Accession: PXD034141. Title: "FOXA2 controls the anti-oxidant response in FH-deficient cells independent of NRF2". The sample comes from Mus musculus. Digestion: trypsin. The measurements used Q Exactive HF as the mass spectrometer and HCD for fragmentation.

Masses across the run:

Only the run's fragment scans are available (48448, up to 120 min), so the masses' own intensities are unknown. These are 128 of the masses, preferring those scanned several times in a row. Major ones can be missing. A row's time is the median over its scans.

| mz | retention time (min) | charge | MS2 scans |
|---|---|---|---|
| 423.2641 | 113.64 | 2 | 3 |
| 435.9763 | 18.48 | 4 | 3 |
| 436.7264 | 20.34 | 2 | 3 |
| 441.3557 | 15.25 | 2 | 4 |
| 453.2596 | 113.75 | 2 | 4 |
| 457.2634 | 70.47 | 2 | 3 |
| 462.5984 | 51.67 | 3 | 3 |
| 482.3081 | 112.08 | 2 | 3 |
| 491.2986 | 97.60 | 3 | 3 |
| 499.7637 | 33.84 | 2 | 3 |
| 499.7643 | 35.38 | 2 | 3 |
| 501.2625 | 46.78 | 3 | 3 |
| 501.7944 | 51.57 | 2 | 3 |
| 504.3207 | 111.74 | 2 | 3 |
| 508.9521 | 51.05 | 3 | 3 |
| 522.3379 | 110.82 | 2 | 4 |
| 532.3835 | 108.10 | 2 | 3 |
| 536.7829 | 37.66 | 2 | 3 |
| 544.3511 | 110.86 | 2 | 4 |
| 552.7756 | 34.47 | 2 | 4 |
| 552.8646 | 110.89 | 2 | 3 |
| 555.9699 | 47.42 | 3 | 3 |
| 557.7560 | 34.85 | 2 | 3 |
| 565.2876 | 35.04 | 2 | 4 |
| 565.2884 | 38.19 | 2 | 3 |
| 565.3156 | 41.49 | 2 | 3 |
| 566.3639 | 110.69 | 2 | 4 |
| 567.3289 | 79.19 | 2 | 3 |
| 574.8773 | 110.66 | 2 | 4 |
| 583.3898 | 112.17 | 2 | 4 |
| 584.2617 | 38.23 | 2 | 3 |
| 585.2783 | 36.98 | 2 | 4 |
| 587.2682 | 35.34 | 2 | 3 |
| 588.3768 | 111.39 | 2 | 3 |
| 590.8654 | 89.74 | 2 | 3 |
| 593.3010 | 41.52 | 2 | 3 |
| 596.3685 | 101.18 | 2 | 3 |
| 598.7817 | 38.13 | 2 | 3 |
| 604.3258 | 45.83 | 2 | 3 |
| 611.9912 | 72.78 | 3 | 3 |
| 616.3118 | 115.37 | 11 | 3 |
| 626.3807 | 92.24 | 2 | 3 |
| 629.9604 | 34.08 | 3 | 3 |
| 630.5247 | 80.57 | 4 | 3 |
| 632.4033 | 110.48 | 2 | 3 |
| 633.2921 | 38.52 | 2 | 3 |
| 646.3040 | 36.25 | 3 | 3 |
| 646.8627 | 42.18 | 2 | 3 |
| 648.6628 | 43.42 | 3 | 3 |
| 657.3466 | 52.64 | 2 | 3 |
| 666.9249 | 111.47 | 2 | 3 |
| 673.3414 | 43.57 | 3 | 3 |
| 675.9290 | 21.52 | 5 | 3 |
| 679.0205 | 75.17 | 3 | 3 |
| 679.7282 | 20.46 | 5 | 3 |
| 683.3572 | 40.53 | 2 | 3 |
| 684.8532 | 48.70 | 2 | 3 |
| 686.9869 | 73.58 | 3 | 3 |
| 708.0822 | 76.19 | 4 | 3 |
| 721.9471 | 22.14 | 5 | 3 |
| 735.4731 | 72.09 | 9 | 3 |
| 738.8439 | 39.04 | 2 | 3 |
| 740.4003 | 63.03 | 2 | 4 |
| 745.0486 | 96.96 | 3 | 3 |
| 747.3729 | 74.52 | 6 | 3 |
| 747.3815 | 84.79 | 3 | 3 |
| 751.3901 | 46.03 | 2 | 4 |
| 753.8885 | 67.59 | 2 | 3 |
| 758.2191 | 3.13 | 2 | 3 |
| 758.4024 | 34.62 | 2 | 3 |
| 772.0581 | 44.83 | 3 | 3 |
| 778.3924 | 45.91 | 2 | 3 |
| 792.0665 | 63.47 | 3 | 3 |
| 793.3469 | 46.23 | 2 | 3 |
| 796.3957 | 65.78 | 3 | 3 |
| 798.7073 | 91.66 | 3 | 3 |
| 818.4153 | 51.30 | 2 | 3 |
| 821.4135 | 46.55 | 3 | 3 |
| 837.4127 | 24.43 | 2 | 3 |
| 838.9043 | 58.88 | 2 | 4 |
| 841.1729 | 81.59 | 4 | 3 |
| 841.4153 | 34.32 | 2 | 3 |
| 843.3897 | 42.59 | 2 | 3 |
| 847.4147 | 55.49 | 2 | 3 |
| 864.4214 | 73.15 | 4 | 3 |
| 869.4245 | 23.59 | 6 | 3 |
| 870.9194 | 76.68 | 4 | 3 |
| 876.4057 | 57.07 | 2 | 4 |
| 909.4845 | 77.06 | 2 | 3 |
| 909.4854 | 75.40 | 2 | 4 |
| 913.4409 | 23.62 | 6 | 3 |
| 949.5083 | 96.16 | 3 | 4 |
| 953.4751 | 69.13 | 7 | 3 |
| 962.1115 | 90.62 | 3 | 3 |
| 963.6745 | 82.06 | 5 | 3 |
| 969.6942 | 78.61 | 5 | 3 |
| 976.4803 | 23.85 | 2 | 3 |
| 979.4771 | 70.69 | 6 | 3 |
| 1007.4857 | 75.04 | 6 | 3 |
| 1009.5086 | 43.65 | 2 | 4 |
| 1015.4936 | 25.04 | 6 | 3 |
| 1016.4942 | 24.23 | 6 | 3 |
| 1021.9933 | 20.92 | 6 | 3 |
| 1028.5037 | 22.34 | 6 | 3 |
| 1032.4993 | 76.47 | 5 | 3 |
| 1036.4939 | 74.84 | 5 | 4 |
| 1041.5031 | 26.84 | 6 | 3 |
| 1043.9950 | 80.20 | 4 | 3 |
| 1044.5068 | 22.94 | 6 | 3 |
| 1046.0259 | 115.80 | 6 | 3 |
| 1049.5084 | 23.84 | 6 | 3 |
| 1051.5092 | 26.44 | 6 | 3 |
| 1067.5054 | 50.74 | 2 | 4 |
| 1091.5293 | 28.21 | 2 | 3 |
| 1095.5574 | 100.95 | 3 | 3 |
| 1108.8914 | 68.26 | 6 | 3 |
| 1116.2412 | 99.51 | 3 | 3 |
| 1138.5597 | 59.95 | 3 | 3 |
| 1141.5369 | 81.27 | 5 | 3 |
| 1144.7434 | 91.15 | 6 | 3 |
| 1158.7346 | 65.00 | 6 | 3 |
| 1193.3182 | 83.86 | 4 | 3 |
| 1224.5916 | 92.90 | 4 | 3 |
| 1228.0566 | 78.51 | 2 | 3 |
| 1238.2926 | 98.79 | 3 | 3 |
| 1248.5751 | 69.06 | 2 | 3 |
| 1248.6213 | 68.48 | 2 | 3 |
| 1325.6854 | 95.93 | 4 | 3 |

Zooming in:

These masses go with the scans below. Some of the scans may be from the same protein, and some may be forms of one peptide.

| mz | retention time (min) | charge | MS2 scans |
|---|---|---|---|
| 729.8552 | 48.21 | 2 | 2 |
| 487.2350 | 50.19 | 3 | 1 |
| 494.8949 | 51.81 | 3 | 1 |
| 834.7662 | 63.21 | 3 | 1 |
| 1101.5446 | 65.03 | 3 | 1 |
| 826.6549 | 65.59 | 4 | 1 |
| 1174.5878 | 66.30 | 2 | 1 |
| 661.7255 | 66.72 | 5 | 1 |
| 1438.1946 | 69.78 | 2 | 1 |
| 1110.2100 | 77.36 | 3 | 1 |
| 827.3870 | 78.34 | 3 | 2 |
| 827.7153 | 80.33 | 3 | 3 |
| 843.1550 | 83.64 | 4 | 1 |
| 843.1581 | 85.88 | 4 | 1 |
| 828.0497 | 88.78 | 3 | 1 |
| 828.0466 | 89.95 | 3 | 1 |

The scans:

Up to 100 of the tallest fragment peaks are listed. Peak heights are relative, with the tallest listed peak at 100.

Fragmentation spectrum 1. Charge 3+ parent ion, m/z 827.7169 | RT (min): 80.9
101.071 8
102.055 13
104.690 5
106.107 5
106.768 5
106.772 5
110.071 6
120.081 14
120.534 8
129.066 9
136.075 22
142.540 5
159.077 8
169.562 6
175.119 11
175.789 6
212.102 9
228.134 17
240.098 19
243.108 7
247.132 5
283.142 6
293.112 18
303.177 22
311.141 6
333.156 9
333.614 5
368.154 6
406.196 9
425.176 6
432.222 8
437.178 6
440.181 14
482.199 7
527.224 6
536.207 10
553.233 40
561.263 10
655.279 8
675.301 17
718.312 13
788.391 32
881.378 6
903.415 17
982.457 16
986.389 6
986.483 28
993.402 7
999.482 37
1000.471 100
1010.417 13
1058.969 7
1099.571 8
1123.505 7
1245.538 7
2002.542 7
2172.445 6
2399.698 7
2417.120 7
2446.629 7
ID: EQQNAFYEILNMPN[Deamidated]LNEEQR [0.95]
Marked peaks:
175.12 → y1 +R
303.18 → y2 +Q
432.22 → y3 +E
561.26 → y4 +E
675.30 → y5 +N
788.39 → y6 +L
903.42 → y7 +N[Deamidated]
1000.47 → y8 +P
1245.54 → y10 +NM
718.31 → b6
881.38 → b7 +Y
1010.42 → b8 +E
1123.51 → b9 +I
982.46 → y8-H2O
240.10 → b2-H2O
368.15 → b3-H2O
482.20 → b4-H2O
553.23 → b5-H2O
993.40 → b8-NH3
102.06 → a1
228.13 → internal LN
243.11 → internal QN
283.14 → internal FY-CO
293.11 → internal YE
311.14 → internal FY
333.16 → internal NAF
406.20 → internal YEI
440.18 → internal FYE
101.07 → immonium Q
120.08 → immonium F
136.08 → immonium Y

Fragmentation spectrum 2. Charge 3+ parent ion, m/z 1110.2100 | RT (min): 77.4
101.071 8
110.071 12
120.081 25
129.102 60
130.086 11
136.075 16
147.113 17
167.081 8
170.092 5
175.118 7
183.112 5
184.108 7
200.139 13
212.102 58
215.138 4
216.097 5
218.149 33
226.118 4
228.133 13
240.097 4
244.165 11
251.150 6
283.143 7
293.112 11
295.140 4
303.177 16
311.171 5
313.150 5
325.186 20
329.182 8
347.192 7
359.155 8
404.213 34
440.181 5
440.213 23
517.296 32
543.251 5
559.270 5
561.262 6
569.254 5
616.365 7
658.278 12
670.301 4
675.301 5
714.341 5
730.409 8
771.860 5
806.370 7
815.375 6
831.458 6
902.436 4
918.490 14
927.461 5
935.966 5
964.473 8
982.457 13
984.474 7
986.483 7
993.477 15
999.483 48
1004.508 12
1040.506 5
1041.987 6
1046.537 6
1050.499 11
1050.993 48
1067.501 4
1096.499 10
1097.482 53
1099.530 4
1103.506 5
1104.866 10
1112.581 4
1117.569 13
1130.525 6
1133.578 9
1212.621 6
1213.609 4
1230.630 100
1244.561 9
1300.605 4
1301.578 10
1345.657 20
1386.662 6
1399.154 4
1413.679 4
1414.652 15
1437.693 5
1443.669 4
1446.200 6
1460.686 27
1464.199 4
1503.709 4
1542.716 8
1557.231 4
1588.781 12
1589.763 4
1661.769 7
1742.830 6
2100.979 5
ID: unidentified

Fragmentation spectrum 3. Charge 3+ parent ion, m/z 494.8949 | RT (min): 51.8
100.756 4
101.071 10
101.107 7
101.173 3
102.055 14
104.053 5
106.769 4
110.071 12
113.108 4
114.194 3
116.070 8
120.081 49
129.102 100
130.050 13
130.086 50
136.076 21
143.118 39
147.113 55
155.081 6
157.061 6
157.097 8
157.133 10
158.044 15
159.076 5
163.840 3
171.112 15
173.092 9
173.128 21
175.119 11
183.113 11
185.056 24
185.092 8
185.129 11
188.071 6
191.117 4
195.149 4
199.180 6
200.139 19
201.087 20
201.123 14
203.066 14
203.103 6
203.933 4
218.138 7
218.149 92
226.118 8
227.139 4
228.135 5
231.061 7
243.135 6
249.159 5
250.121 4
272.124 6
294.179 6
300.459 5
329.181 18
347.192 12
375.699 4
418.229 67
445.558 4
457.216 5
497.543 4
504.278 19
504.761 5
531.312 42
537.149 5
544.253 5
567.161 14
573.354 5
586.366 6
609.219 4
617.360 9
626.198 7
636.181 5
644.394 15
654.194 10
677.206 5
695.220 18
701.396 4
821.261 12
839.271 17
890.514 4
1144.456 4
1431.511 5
ID: DDPSQSANLLAEAK plus an aluminium ion in place of three protons (+23.958 Da), site not determined [0.90]
Marked peaks:
147.11 → y1 +K
218.15 → y2 +A
347.19 → y3 +E
418.23 → y4 +A
531.31 → y5 +L
644.39 → y6 +L
567.16 → b5
654.19 → b6 +S
839.27 → b8 +AN
129.10 → y1-H2O
130.09 → y1-NH3
200.14 → y2-H2O
201.12 → y2-NH3
329.18 → y3-H2O
636.18 → b6-H2O
821.26 → b8-H2O
626.20 → a6
272.12 → internal AEA
101.07 → immonium Q
101.11 → immonium K
102.06 → immonium E

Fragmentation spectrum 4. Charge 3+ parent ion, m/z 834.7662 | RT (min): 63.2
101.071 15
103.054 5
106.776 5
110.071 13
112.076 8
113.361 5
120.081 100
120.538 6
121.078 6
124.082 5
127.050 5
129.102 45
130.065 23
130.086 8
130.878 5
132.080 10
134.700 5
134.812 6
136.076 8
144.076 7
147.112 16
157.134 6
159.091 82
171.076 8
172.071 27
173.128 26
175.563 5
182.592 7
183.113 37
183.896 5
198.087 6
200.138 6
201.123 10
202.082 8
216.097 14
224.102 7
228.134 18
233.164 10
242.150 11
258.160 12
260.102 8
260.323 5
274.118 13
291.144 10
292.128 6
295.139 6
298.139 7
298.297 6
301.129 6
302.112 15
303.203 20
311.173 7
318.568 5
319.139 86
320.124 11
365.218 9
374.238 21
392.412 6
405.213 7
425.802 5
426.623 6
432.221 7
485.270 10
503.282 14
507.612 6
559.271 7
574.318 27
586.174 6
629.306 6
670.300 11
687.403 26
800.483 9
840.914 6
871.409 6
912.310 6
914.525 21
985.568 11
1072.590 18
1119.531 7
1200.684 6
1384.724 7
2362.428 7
ID: NGFIQSLKDDPSQSANLLAEAK[Formyl]K [0.90]
Marked peaks:
147.11 → y1 +K
303.20 → y2 +K[Formyl]
374.24 → y3 +A
503.28 → y4 +E
574.32 → y5 +A
687.40 → y6 +L
800.48 → y7 +L
914.53 → y8 +N
985.57 → y9 +A
1072.59 → y10 +S
1384.72 → y13 +PSQ
172.07 → b2 +NG
319.14 → b3 +F
432.22 → b4 +I
129.10 → y1-H2O
130.09 → y1-NH3
485.27 → y4-H2O
301.13 → b3-H2O
302.11 → b3-NH3
629.31 → b6-H2O
144.08 → a2
291.14 → a3
173.13 → internal SL-CO
183.11 → internal SL-H2O
198.09 → internal QS-H2O
200.14 → internal NL-CO
201.12 → internal SL
216.10 → internal QS
228.13 → internal NL
242.15 → internal IQ
101.07 → immonium Q
120.08 → immonium F

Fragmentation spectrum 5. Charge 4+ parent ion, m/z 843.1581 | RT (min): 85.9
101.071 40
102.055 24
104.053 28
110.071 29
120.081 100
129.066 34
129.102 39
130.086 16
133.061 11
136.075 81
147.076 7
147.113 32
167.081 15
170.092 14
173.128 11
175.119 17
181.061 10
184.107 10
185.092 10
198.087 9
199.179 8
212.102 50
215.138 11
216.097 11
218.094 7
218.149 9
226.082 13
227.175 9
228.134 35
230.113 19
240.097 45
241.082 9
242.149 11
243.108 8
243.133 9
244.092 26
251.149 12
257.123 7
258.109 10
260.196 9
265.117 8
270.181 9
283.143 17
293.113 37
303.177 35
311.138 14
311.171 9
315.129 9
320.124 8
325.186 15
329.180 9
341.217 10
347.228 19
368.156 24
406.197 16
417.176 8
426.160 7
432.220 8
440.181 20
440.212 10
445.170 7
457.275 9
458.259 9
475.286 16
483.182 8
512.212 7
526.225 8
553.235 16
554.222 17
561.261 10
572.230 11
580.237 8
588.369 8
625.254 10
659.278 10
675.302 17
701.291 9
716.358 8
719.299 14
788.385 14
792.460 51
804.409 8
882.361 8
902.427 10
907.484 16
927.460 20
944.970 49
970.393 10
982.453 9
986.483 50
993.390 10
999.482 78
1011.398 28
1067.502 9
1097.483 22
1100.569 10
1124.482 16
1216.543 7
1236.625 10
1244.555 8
ID: EQQN[Deamidated]AFYEILNMPNLNEEQRN[Deamidated]GFIQSLK [0.80]
Marked peaks:
147.11 → y1 +K
260.20 → y2 +L
347.23 → y3 +S
475.29 → y4 +Q
588.37 → y5 +I
792.46 → y7 +GF
907.48 → y8 +N[Deamidated]
258.11 → b2 +EQ
572.23 → b5 +QN[Deamidated]A
719.30 → b6 +F
882.36 → b7 +Y
1011.40 → b8 +E
1124.48 → b9 +I
129.10 → y1-H2O
130.09 → y1-NH3
457.28 → y4-H2O
458.26 → y4-NH3
716.36 → y12-H2O(2+)
240.10 → b2-H2O
241.08 → b2-NH3
368.16 → b3-H2O
483.18 → b4-H2O
554.22 → b5-H2O
701.29 → b6-H2O
993.39 → b8-H2O
102.06 → a1
230.11 → a2
311.17 → internal IQS-H2O
315.13 → internal QN[Deamidated]A
320.12 → internal N[Deamidated]GF
325.19 → internal PNL
329.18 → internal IQS
341.22 → internal ILN
406.20 → internal YEI
440.18 → internal FYE
101.07 → immonium Q
104.05 → immonium M
120.08 → immonium F
136.08 → immonium Y

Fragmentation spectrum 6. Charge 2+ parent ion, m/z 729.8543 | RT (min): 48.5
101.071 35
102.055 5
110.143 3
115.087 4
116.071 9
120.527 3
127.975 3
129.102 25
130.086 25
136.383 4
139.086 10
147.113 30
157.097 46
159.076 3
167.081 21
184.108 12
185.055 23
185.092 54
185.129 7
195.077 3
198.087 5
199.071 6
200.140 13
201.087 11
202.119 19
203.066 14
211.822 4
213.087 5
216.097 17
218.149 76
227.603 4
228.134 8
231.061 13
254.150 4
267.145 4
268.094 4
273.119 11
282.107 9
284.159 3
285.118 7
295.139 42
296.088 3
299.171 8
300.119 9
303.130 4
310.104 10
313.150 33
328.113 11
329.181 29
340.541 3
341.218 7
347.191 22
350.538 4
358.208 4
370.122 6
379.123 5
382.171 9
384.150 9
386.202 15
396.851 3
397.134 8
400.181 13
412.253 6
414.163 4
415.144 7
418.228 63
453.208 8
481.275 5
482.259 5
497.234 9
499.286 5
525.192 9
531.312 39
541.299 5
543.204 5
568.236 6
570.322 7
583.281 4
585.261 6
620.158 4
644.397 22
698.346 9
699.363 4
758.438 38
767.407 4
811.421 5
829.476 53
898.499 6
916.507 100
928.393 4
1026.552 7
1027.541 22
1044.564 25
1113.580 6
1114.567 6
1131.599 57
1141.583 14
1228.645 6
Against scan 3, the neutral mass is about 23.97 Da lighter. Shared peaks include scan 3's y1, y2, y3, y4, y5 and y6. Shifted by that mass: that scan's b5 to 543.20.
ID: DDPSQSANLLAEAK [0.99]
Marked peaks:
147.11 → y1 +K
218.15 → y2 +A
347.19 → y3 +E
418.23 → y4 +A
531.31 → y5 +L
644.40 → y6 +L
758.44 → y7 +N
829.48 → y8 +A
916.51 → y9 +S
1044.56 → y10 +Q
1131.60 → y11 +S
1228.65 → y12 +P
231.06 → b2 +DD
328.11 → b3 +P
415.14 → b4 +S
543.20 → b5 +Q
928.39 → b9
129.10 → y1-H2O
130.09 → y1-NH3
200.14 → y2-H2O
329.18 → y3-H2O
898.50 → y9-H2O
1026.55 → y10-H2O
1027.54 → y10-NH3
1113.58 → y11-H2O
1114.57 → y11-NH3
310.10 → b3-H2O
397.13 → b4-H2O
525.19 → b5-H2O
203.07 → a2
300.12 → a3
157.10 → internal PS-CO
159.08 → internal SA
167.08 → internal PS-H2O
185.09 → internal PS
185.13 → internal LA
198.09 → internal SQ-H2O
201.09 → internal AE
213.09 → internal DP
216.10 → internal SQ
228.13 → internal NL
273.12 → internal SAN
285.12 → internal SQS-H2O
295.14 → internal PSQ-H2O
299.17 → internal ANL
303.13 → internal SQS
313.15 → internal PSQ
341.22 → internal NLL
386.20 → internal SANL
400.18 → internal PSQS
412.25 → internal ANLL
585.26 → internal PSQSAN
101.07 → immonium Q
102.06 → immonium E

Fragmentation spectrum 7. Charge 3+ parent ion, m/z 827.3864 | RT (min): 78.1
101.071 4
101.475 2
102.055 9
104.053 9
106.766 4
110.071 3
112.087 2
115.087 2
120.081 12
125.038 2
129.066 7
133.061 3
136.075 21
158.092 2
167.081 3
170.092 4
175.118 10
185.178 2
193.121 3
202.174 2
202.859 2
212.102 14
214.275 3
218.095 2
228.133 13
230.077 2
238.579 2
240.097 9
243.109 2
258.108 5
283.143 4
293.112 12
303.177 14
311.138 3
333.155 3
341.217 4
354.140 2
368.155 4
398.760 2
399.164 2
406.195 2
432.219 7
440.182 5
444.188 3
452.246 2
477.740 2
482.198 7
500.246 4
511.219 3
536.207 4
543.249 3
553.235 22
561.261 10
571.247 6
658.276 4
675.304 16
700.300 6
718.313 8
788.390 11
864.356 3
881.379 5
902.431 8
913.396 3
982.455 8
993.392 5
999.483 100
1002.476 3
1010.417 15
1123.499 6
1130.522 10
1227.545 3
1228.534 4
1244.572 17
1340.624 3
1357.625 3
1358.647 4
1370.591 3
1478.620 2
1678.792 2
Compared with scan 1, this peptide measures about 0.99 Da lighter. Recurring here: that scan's b8, b9, y1, y2, y3, y4, y5 and y6. Moved by the same mass: scan 1's y7 to 902.43, y8 to 999.48, y10 to 1244.57.
ID: EQQNAFYEILNMPNLNEEQR [0.99]
Marked peaks:
175.12 → y1 +R
303.18 → y2 +Q
432.22 → y3 +E
561.26 → y4 +E
675.30 → y5 +N
788.39 → y6 +L
902.43 → y7 +N
999.48 → y8 +P
500.25 → y8(2+)
1130.52 → y9 +M
1244.57 → y10 +N
258.11 → b2 +EQ
571.25 → b5 +QNA
718.31 → b6 +F
881.38 → b7 +Y
1010.42 → b8 +E
1123.50 → b9 +I
158.09 → y1-NH3
543.25 → y4-H2O
658.28 → y5-NH3
982.46 → y8-NH3
1227.55 → y10-NH3
1340.62 → y11-NH3
240.10 → b2-H2O
368.16 → b3-H2O
482.20 → b4-H2O
553.24 → b5-H2O
700.30 → b6-H2O
864.36 → b7-NH3
993.39 → b8-NH3
102.06 → a1
212.10 → internal PN
228.13 → internal LN
243.11 → internal QN
283.14 → internal FY-CO
293.11 → internal YE
311.14 → internal FY
333.16 → internal NAF
341.22 → internal ILN
406.20 → internal YEI
440.18 → internal FYE
511.22 → internal AFYE
101.07 → immonium Q
104.05 → immonium M
112.09 → immonium R-NH3
120.08 → immonium F
136.08 → immonium Y

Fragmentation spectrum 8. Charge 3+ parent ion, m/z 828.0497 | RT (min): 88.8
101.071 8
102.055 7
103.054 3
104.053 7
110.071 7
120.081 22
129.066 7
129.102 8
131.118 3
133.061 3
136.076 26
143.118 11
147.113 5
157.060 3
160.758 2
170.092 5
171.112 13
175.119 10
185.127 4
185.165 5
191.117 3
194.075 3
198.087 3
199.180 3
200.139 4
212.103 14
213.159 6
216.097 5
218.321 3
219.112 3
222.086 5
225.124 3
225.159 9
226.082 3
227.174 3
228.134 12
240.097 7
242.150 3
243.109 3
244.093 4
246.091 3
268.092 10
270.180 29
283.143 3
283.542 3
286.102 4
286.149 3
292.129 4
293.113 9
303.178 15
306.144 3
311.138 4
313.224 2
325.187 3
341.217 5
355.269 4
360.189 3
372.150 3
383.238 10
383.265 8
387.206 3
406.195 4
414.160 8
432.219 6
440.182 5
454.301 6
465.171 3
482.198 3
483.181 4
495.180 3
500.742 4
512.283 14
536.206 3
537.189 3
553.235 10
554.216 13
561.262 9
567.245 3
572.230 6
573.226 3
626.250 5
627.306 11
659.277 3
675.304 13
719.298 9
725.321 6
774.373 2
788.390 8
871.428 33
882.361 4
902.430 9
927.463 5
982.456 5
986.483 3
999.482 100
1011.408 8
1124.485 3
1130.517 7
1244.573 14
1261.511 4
ID: EQ[Deamidated]QNAFYEILNMPNLNEEQR selected as M+1 [0.85]
Marked peaks:
175.12 → y1 +R
303.18 → y2 +Q
432.22 → y3 +E
561.26 → y4 +E
675.30 → y5 +N
788.39 → y6 +L
902.43 → y7 +N
999.48 → y8 +P
1130.52 → y9 +M
1244.57 → y10 +N
572.23 → b5
719.30 → b6 +F
882.36 → b7 +Y
1011.41 → b8 +E
1124.49 → b9 +I
286.15 → y2-NH3
982.46 → y8-NH3
483.18 → b4-H2O
554.22 → b5-H2O
102.06 → a1
191.12 → internal AF-CO
199.18 → internal IL-CO
200.14 → internal LN-CO
212.10 → internal PN
216.10 → internal NE-CO
219.11 → internal AF
226.08 → internal NE-H2O
227.17 → internal IL
228.13 → internal LN
243.11 → internal QN
244.09 → internal NE
246.09 → internal NM
283.14 → internal FY-CO
293.11 → internal YE
311.14 → internal FY
325.19 → internal PNL
341.22 → internal ILN
372.15 → internal Q[Deamidated]QN
406.20 → internal YEI
440.18 → internal FYE
101.07 → immonium Q
104.05 → immonium M
120.08 → immonium F
136.08 → immonium Y

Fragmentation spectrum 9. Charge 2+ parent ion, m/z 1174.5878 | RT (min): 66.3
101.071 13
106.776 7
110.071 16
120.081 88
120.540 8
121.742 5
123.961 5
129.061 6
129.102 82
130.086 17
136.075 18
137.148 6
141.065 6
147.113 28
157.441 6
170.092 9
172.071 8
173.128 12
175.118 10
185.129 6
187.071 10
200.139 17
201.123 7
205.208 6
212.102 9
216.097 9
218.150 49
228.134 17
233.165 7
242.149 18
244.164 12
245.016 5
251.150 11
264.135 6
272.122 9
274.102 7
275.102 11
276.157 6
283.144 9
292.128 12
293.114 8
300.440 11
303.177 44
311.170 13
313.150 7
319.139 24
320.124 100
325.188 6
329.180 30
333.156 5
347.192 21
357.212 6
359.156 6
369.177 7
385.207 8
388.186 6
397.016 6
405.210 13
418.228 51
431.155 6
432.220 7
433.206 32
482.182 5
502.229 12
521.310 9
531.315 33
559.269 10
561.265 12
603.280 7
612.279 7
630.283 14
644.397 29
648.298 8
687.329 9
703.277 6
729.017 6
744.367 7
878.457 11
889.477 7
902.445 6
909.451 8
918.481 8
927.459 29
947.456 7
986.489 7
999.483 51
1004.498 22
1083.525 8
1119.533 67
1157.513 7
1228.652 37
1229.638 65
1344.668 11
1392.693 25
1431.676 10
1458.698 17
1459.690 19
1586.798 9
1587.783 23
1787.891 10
Relative to scan 6, the neutral mass is about 889.47 Da heavier. Shared peaks include scan 6's y1, y2, y3, y4, y5 and y6.
ID: N[Deamidated]GFIQSLKDDPSQSAN[Deamidated]LLAEAK [0.95]
Marked peaks:
147.11 → y1 +K
218.15 → y2 +A
347.19 → y3 +E
418.23 → y4 +A
531.32 → y5 +L
644.40 → y6 +L
1229.64 → y12
1344.67 → y13 +D
1459.69 → y14 +D
1587.78 → y15 +K
1787.89 → y17 +SL
320.12 → b3 +N[Deamidated]GF
433.21 → b4 +I
561.27 → b5 +Q
648.30 → b6 +S
889.48 → b8 +LK
1004.50 → b9 +D
1119.53 → b10 +D
1431.68 → b13 +PSQ
129.10 → y1-H2O
130.09 → y1-NH3
200.14 → y2-H2O
201.12 → y2-NH3
329.18 → y3-H2O
630.28 → b6-H2O
986.49 → b9-H2O
292.13 → a3
405.21 → a4
185.13 → internal LA
187.07 → internal AN[Deamidated]
216.10 → internal QS
242.15 → internal IQ
272.12 → internal AEA
274.10 → internal SAN[Deamidated]
313.15 → internal PSQ
357.21 → internal LKD
359.16 → internal KDD
385.21 → internal LAEA
101.07 → immonium Q
120.08 → immonium F

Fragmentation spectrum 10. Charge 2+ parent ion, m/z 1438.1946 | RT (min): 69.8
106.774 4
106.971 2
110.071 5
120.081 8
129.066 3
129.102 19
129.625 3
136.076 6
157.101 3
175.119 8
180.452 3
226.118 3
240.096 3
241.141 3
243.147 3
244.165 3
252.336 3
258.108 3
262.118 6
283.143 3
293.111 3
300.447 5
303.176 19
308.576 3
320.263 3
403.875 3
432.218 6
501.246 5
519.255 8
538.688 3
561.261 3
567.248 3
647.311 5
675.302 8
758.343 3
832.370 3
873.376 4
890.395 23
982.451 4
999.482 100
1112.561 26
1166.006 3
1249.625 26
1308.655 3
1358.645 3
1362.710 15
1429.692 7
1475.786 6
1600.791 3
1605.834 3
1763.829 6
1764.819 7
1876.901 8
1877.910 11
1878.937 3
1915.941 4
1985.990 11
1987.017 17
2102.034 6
ID: FNKEQQN[Deamidated]AFYEILHLPNLNEEQR [0.95]
Marked peaks:
175.12 → y1 +R
303.18 → y2 +Q
432.22 → y3 +E
561.26 → y4 +E
675.30 → y5 +N
999.48 → y8 +PNL
1112.56 → y9 +L
1249.63 → y10 +H
1362.71 → y11 +L
1475.79 → y12 +I
1985.99 → y16
262.12 → b2 +FN
519.26 → b4 +KE
647.31 → b5 +Q
890.40 → b7 +QN[Deamidated]
1763.83 → b14
1876.90 → b15 +L
982.45 → y8-NH3
501.25 → b4-H2O
758.34 → b6-NH3
873.38 → b7-NH3
1429.69 → precursor-NH3(2+)
240.10 → internal EQ-H2O
258.11 → internal EQ
293.11 → internal YE
110.07 → immonium H
120.08 → immonium F
136.08 → immonium Y
1764.82 → b14+i
1877.91 → b15+i

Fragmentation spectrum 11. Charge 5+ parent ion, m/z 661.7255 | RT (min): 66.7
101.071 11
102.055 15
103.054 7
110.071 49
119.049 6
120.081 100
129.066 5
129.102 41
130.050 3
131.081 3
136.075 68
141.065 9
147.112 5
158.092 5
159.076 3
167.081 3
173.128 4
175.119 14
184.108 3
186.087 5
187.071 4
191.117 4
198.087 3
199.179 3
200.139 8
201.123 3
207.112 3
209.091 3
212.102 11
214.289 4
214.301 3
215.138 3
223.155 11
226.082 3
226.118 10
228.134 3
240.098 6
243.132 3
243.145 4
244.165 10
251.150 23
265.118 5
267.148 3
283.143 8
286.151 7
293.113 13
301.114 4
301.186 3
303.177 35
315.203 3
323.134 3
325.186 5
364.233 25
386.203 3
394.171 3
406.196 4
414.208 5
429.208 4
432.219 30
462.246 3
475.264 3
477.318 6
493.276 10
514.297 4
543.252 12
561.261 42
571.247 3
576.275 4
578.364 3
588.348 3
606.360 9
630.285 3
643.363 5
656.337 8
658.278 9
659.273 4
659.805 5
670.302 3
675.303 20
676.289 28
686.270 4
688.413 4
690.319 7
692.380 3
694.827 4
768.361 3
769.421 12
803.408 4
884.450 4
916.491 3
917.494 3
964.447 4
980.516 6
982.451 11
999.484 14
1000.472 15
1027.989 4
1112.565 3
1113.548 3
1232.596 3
ID: ADNKFNKEQ[Deamidated]QNAFYEILHLPNLNEEQR selected as M+1 [0.55]; or ADNKFNKEQQNAFYEILHLPN[Deamidated]LNEEQR selected as M+1 [0.15]; or ADNKFNKEQQN[Deamidated]AFYEILHLPNLN[Deamidated]EEQR [0.10]
Marked peaks for the first candidate:
175.12 → y1 +R
303.18 → y2 +Q
432.22 → y3 +E
561.26 → y4 +E
675.30 → y5 +N
999.48 → y8 +PNL
1112.57 → y9 +L
884.45 → y14(2+)
187.07 → b2 +AD
301.11 → b3 +N
429.21 → b4 +K
576.28 → b5 +F
690.32 → b6 +N
659.81 → b11(2+)
1027.99 → b17(2+)
158.09 → y1-NH3
286.15 → y2-NH3
414.21 → y3-H2O
543.25 → y4-H2O
658.28 → y5-NH3
982.45 → y8-NH3
1232.60 → y10-NH3
159.08 → a2
184.11 → internal PN-CO
186.09 → internal NA
200.14 → internal NL-CO
212.10 → internal PN
215.14 → internal EI-CO
223.16 → internal LH-CO
228.13 → internal NL
243.13 → internal EI
243.15 → internal NK
251.15 → internal LH
265.12 → internal YE-CO
293.11 → internal YE
325.19 → internal LPN
364.23 → internal ILH
406.20 → internal YEI
462.25 → internal HLPN
477.32 → internal ILHL
493.28 → internal EILH
101.07 → immonium Q
102.06 → immonium E
110.07 → immonium H
120.08 → immonium F
136.08 → immonium Y

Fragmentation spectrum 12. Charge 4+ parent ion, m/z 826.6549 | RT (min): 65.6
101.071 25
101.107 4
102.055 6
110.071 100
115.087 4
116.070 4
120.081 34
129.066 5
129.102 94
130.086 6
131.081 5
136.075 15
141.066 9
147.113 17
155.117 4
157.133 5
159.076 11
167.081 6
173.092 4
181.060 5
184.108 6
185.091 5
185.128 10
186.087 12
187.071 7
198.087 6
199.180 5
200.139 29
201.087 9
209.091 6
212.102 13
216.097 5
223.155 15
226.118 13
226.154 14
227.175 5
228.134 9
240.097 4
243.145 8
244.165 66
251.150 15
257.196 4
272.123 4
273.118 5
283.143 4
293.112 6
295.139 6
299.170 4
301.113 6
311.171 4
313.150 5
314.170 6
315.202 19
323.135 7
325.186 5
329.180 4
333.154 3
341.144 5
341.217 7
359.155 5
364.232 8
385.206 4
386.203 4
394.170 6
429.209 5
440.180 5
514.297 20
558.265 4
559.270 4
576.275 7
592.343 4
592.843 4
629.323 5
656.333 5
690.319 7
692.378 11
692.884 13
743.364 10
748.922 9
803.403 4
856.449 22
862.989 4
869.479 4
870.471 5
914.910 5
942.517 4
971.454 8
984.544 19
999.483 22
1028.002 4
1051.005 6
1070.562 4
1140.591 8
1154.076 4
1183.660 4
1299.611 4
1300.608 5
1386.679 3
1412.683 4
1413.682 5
ID: ADNKFNKEQQN[Deamidated]AFYEILHLPNLNEEQR [0.60]; or ADNKFNKEQ[Deamidated]QNAFYEILHLPNLNEEQR [0.05]; or ADNKFNKEQQ[Deamidated]NAFYEILHLPNLNEEQR [0.05]
Marked peaks for the first candidate:
999.48 → y8
1051.01 → y17(2+)
187.07 → b2 +AD
301.11 → b3 +N
429.21 → b4 +K
576.28 → b5 +F
690.32 → b6 +N
914.91 → b15(2+)
971.45 → b16(2+) +I
1028.00 → b17(2+) +L
558.27 → b5-H2O
1300.61 → b11-H2O
159.08 → a2
273.12 → a3
325.19 → internal LPN
364.23 → internal ILH
386.20 → internal KEQ
440.18 → internal FYE
101.07 → immonium Q
101.11 → immonium K
102.06 → immonium E
110.07 → immonium H
120.08 → immonium F
136.08 → immonium Y

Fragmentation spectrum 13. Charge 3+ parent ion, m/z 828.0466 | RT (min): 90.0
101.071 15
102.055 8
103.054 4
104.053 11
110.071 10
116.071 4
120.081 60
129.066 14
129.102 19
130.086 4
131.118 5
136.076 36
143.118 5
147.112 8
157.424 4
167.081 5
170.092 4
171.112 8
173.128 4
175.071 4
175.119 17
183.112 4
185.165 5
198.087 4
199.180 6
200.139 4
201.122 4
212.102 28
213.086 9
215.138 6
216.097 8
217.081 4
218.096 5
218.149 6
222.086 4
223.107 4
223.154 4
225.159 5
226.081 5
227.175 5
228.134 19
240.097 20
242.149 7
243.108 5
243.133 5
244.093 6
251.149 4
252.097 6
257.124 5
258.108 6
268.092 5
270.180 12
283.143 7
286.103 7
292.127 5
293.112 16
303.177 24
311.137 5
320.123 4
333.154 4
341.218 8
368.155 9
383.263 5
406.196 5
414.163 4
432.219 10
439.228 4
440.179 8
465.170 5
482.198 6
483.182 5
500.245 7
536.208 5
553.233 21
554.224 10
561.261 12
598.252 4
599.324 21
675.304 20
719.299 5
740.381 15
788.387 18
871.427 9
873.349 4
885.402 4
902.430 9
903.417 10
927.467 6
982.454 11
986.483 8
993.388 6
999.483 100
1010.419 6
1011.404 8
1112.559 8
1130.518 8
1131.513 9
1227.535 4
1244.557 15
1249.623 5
ID: EQQNAFYEILN[Deamidated]MPNLNEEQR selected as M+1 [0.45]; or EQQ[Deamidated]NAFYEILNMPNLNEEQR selected as M+1 [0.35]; or EQQN[Deamidated]AFYEILN[Deamidated]MPNLNEEQR [0.10]
Marked peaks for the first candidate:
175.12 → y1 +R
303.18 → y2 +Q
432.22 → y3 +E
561.26 → y4 +E
675.30 → y5 +N
788.39 → y6 +L
902.43 → y7 +N
999.48 → y8 +P
500.25 → y8(2+)
1130.52 → y9 +M
258.11 → b2 +EQ
1010.42 → b8
885.40 → y7-NH3
982.45 → y8-NH3
1227.54 → y10-H2O
240.10 → b2-H2O
368.16 → b3-H2O
482.20 → b4-H2O
483.18 → b4-NH3
553.23 → b5-H2O
554.22 → b5-NH3
993.39 → b8-NH3
102.06 → a1
199.18 → internal IL-CO
200.14 → internal NL-CO
212.10 → internal PN
215.14 → internal EI-CO
216.10 → internal NE-CO
226.08 → internal NE-H2O
227.18 → internal IL
228.13 → internal NL
243.11 → internal QN
243.13 → internal EI
244.09 → internal NE
257.12 → internal QQ
283.14 → internal FY-CO
293.11 → internal YE
311.14 → internal FY
333.15 → internal NAF
406.20 → internal YEI
439.23 → internal PNLN
440.18 → internal FYE
101.07 → immonium Q
104.05 → immonium M
120.08 → immonium F
136.08 → immonium Y
1131.51 → y9+i

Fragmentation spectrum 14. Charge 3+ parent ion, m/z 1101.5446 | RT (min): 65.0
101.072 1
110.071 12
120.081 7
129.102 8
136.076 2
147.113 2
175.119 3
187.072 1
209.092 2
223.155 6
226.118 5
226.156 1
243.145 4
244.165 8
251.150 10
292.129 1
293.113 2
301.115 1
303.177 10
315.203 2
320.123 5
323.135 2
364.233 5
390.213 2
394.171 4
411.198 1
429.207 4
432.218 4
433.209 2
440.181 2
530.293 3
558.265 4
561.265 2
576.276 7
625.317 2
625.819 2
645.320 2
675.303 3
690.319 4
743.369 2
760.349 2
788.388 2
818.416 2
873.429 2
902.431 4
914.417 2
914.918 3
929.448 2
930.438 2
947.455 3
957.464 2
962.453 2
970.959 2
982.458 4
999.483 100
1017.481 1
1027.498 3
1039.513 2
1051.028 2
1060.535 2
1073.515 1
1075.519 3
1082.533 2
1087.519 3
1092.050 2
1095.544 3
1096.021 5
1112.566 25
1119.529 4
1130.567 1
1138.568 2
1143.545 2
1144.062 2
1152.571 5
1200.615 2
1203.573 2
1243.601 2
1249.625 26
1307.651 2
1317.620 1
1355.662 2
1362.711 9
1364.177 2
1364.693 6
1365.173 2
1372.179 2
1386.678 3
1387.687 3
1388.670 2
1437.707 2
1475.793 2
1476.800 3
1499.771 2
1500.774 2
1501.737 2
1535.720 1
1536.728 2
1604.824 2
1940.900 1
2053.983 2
Compared with scan 10, the neutral mass is about 427.24 Da heavier. The peaks in common include scan 10's y3, y4, y5, y8, y9, y10, y11 and y12. Shifted by that mass: that scan's b7 to 1317.62 (b11 here).
ID: ADNKFNKEQQNAFYEILHLPNLNEEQR [0.99]
Marked peaks:
175.12 → y1 +R
303.18 → y2 +Q
432.22 → y3 +E
561.27 → y4 +E
675.30 → y5 +N
788.39 → y6 +L
902.43 → y7 +N
999.48 → y8 +P
1112.57 → y9 +L
1249.63 → y10 +H
625.32 → y10(2+)
1362.71 → y11 +L
1475.79 → y12 +I
1604.82 → y13 +E
1364.18 → y22(2+)
1437.71 → y23(2+) +F
187.07 → b2 +AD
301.12 → b3 +N
429.21 → b4 +K
576.28 → b5 +F
690.32 → b6 +N
818.42 → b7 +K
947.46 → b8 +E
1075.52 → b9 +Q
1203.57 → b10 +Q
1317.62 → b11 +N
1535.72 → b13 +AF
914.42 → b15(2+) +YE
1940.90 → b16 +I
970.96 → b16(2+)
2053.98 → b17 +L
1027.50 → b17(2+)
1096.02 → b18(2+) +H
1152.57 → b19(2+) +L
982.46 → y8-NH3
1355.66 → y22-NH3(2+)
411.20 → b4-H2O
558.27 → b5-H2O
929.45 → b8-H2O
930.44 → b8-NH3
962.45 → b16-NH3(2+)
1087.52 → b18-NH3(2+)
1144.06 → b19-NH3(2+)
1095.54 → precursor-H2O(3+)
223.16 → internal LH-CO
243.15 → internal NK
251.15 → internal LH
293.11 → internal YE
364.23 → internal ILH
390.21 → internal NKF
440.18 → internal FYE
101.07 → immonium Q
110.07 → immonium H
120.08 → immonium F
136.08 → immonium Y
625.82 → y10(2+)+i
914.92 → b15(2+)+i
1476.80 → y12+i
1536.73 → b13+i

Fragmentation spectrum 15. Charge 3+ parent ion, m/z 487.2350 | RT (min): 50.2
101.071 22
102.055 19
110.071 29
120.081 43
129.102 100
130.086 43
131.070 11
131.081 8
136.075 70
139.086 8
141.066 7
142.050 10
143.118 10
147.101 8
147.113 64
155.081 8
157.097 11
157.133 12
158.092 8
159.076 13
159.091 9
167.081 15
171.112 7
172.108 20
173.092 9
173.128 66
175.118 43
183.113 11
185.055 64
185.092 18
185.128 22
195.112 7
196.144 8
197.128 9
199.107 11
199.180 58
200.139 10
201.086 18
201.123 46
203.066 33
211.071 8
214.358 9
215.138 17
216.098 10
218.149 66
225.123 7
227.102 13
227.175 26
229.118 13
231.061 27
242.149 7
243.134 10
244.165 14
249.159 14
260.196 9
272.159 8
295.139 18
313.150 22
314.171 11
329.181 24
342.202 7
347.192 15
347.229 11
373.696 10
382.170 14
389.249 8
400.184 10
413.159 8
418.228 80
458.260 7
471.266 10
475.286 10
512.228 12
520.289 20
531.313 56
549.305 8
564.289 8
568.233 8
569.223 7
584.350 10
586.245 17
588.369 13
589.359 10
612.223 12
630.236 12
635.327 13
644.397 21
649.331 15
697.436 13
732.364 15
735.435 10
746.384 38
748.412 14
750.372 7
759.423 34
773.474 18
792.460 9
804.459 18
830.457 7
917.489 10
Compared with scan 6, the neutral mass is about 0.99 Da heavier. Recurring here: scan 6's b2, y1, y2, y3, y4, y5 and y6. Shifted by that mass: scan 6's y7 to 759.42, y8 to 830.46, y9 to 917.49.
ID: DDPSQSAN[Deamidated]LLAEAK [0.99]
Marked peaks:
147.11 → y1 +K
218.15 → y2 +A
347.19 → y3 +E
418.23 → y4 +A
531.31 → y5 +L
644.40 → y6 +L
759.42 → y7 +N[Deamidated]
830.46 → y8 +A
917.49 → y9 +S
231.06 → b2 +DD
630.24 → b6
129.10 → y1-H2O
130.09 → y1-NH3
200.14 → y2-H2O
201.12 → y2-NH3
329.18 → y3-H2O
612.22 → b6-H2O
203.07 → a2
295.14 → internal PSQ-H2O
313.15 → internal PSQ
314.17 → internal LAE
342.20 → internal N[Deamidated]LL
400.18 → internal PSQS
586.25 → internal PSQSAN[Deamidated]
101.07 → immonium Q
102.06 → immonium E

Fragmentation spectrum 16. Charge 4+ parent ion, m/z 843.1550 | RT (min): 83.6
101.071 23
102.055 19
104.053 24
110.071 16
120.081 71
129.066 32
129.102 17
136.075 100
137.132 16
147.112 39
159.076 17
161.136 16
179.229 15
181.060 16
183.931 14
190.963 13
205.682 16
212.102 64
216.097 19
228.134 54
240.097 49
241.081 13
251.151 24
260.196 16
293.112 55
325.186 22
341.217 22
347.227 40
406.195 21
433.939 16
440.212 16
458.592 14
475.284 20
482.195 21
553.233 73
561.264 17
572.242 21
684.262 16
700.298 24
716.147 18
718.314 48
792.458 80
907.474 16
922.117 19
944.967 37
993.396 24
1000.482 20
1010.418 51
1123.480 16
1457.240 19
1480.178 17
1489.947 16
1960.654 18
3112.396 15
ID: EQQNAFYEILNMPN[Deamidated]LNEEQRN[Deamidated]GFIQSLK [0.35]; or EQQNAFYEILNMPNLN[Deamidated]EEQRN[Deamidated]GFIQSLK [0.30]; or EQQNAFYEILNMPNLNEEQ[Deamidated]RN[Deamidated]GFIQSLK [0.10]
Marked peaks for the first candidate:
147.11 → y1 +K
260.20 → y2 +L
347.23 → y3 +S
475.28 → y4 +Q
792.46 → y7 +GFI
907.47 → y8 +N[Deamidated]
944.97 → y16(2+)
718.31 → b6
1010.42 → b8 +YE
129.10 → y1-H2O
240.10 → b2-H2O
241.08 → b2-NH3
482.20 → b4-H2O
553.23 → b5-H2O
700.30 → b6-H2O
993.40 → b8-NH3
102.06 → a1
216.10 → internal QS
228.13 → internal LN
293.11 → internal YE
341.22 → internal ILN
406.20 → internal YEI
440.21 → internal PN[Deamidated]LN
101.07 → immonium Q
104.05 → immonium M
120.08 → immonium F
136.08 → immonium Y

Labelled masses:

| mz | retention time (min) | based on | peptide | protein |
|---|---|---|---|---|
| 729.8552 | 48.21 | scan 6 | DDPSQSANLLAEAK | spa of Staphylococcus aureus, a contaminant |
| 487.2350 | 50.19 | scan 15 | DDPSQSAN[Deamidated]LLAEAK | spa of Staphylococcus aureus, a contaminant |
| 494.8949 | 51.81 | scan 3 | DDPSQSANLLAEAK with an aluminium ion in place of three protons (+23.958 Da); the site is not settled | spa of Staphylococcus aureus, a contaminant |
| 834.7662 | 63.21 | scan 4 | NGFIQSLKDDPSQSANLLAEAK[Formyl]K | spa of Staphylococcus aureus, a contaminant |
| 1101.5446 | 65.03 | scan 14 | ADNKFNKEQQNAFYEILHLPNLNEEQR | spa of Staphylococcus aureus, a contaminant |
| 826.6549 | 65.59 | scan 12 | ADNKFNKEQQN[Deamidated]AFYEILHLPNLNEEQR (uncertain) | spa of Staphylococcus aureus, a contaminant, if the peptide is right |
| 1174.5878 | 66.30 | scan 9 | N[Deamidated]GFIQSLKDDPSQSAN[Deamidated]LLAEAK | spa of Staphylococcus aureus, a contaminant |
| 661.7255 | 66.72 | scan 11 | ADNKFNKEQ[Deamidated]QNAFYEILHLPNLNEEQR selected as M+1 (uncertain) | spa of Staphylococcus aureus, a contaminant, if the peptide is right |
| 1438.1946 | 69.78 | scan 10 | FNKEQQN[Deamidated]AFYEILHLPNLNEEQR | spa of Staphylococcus aureus, a contaminant |
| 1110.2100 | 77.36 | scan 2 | not assigned | - |
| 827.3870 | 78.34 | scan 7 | EQQNAFYEILNMPNLNEEQR | spa of Staphylococcus aureus, a contaminant |
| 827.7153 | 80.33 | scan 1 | EQQNAFYEILNMPN[Deamidated]LNEEQR | spa of Staphylococcus aureus, a contaminant |
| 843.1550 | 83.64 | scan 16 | EQQNAFYEILNMPN[Deamidated]LNEEQRN[Deamidated]GFIQSLK (only a guess) | spa of Staphylococcus aureus, a contaminant, if the peptide is right |
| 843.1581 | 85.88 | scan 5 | EQQN[Deamidated]AFYEILNMPNLNEEQRN[Deamidated]GFIQSLK (uncertain) | spa of Staphylococcus aureus, a contaminant, if the peptide is right |
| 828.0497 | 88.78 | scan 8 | EQ[Deamidated]QNAFYEILNMPNLNEEQR selected as M+1 | spa of Staphylococcus aureus, a contaminant |
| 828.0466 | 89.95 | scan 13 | EQQNAFYEILN[Deamidated]MPNLNEEQR selected as M+1 (modification uncertain) | spa of Staphylococcus aureus, a contaminant |

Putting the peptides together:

- Scans 1, 3, 4, 6, 7, 8, 9, 10, 13, 14 and 15: 6 peptides of Immunoglobulin G-binding protein A (spa, P38507, Staphylococcus aureus), a common contaminant. These scans cover residues 161-203 and 212-238 of its 508 residues. Scans 5, 11, 12 and 16 may belong here too.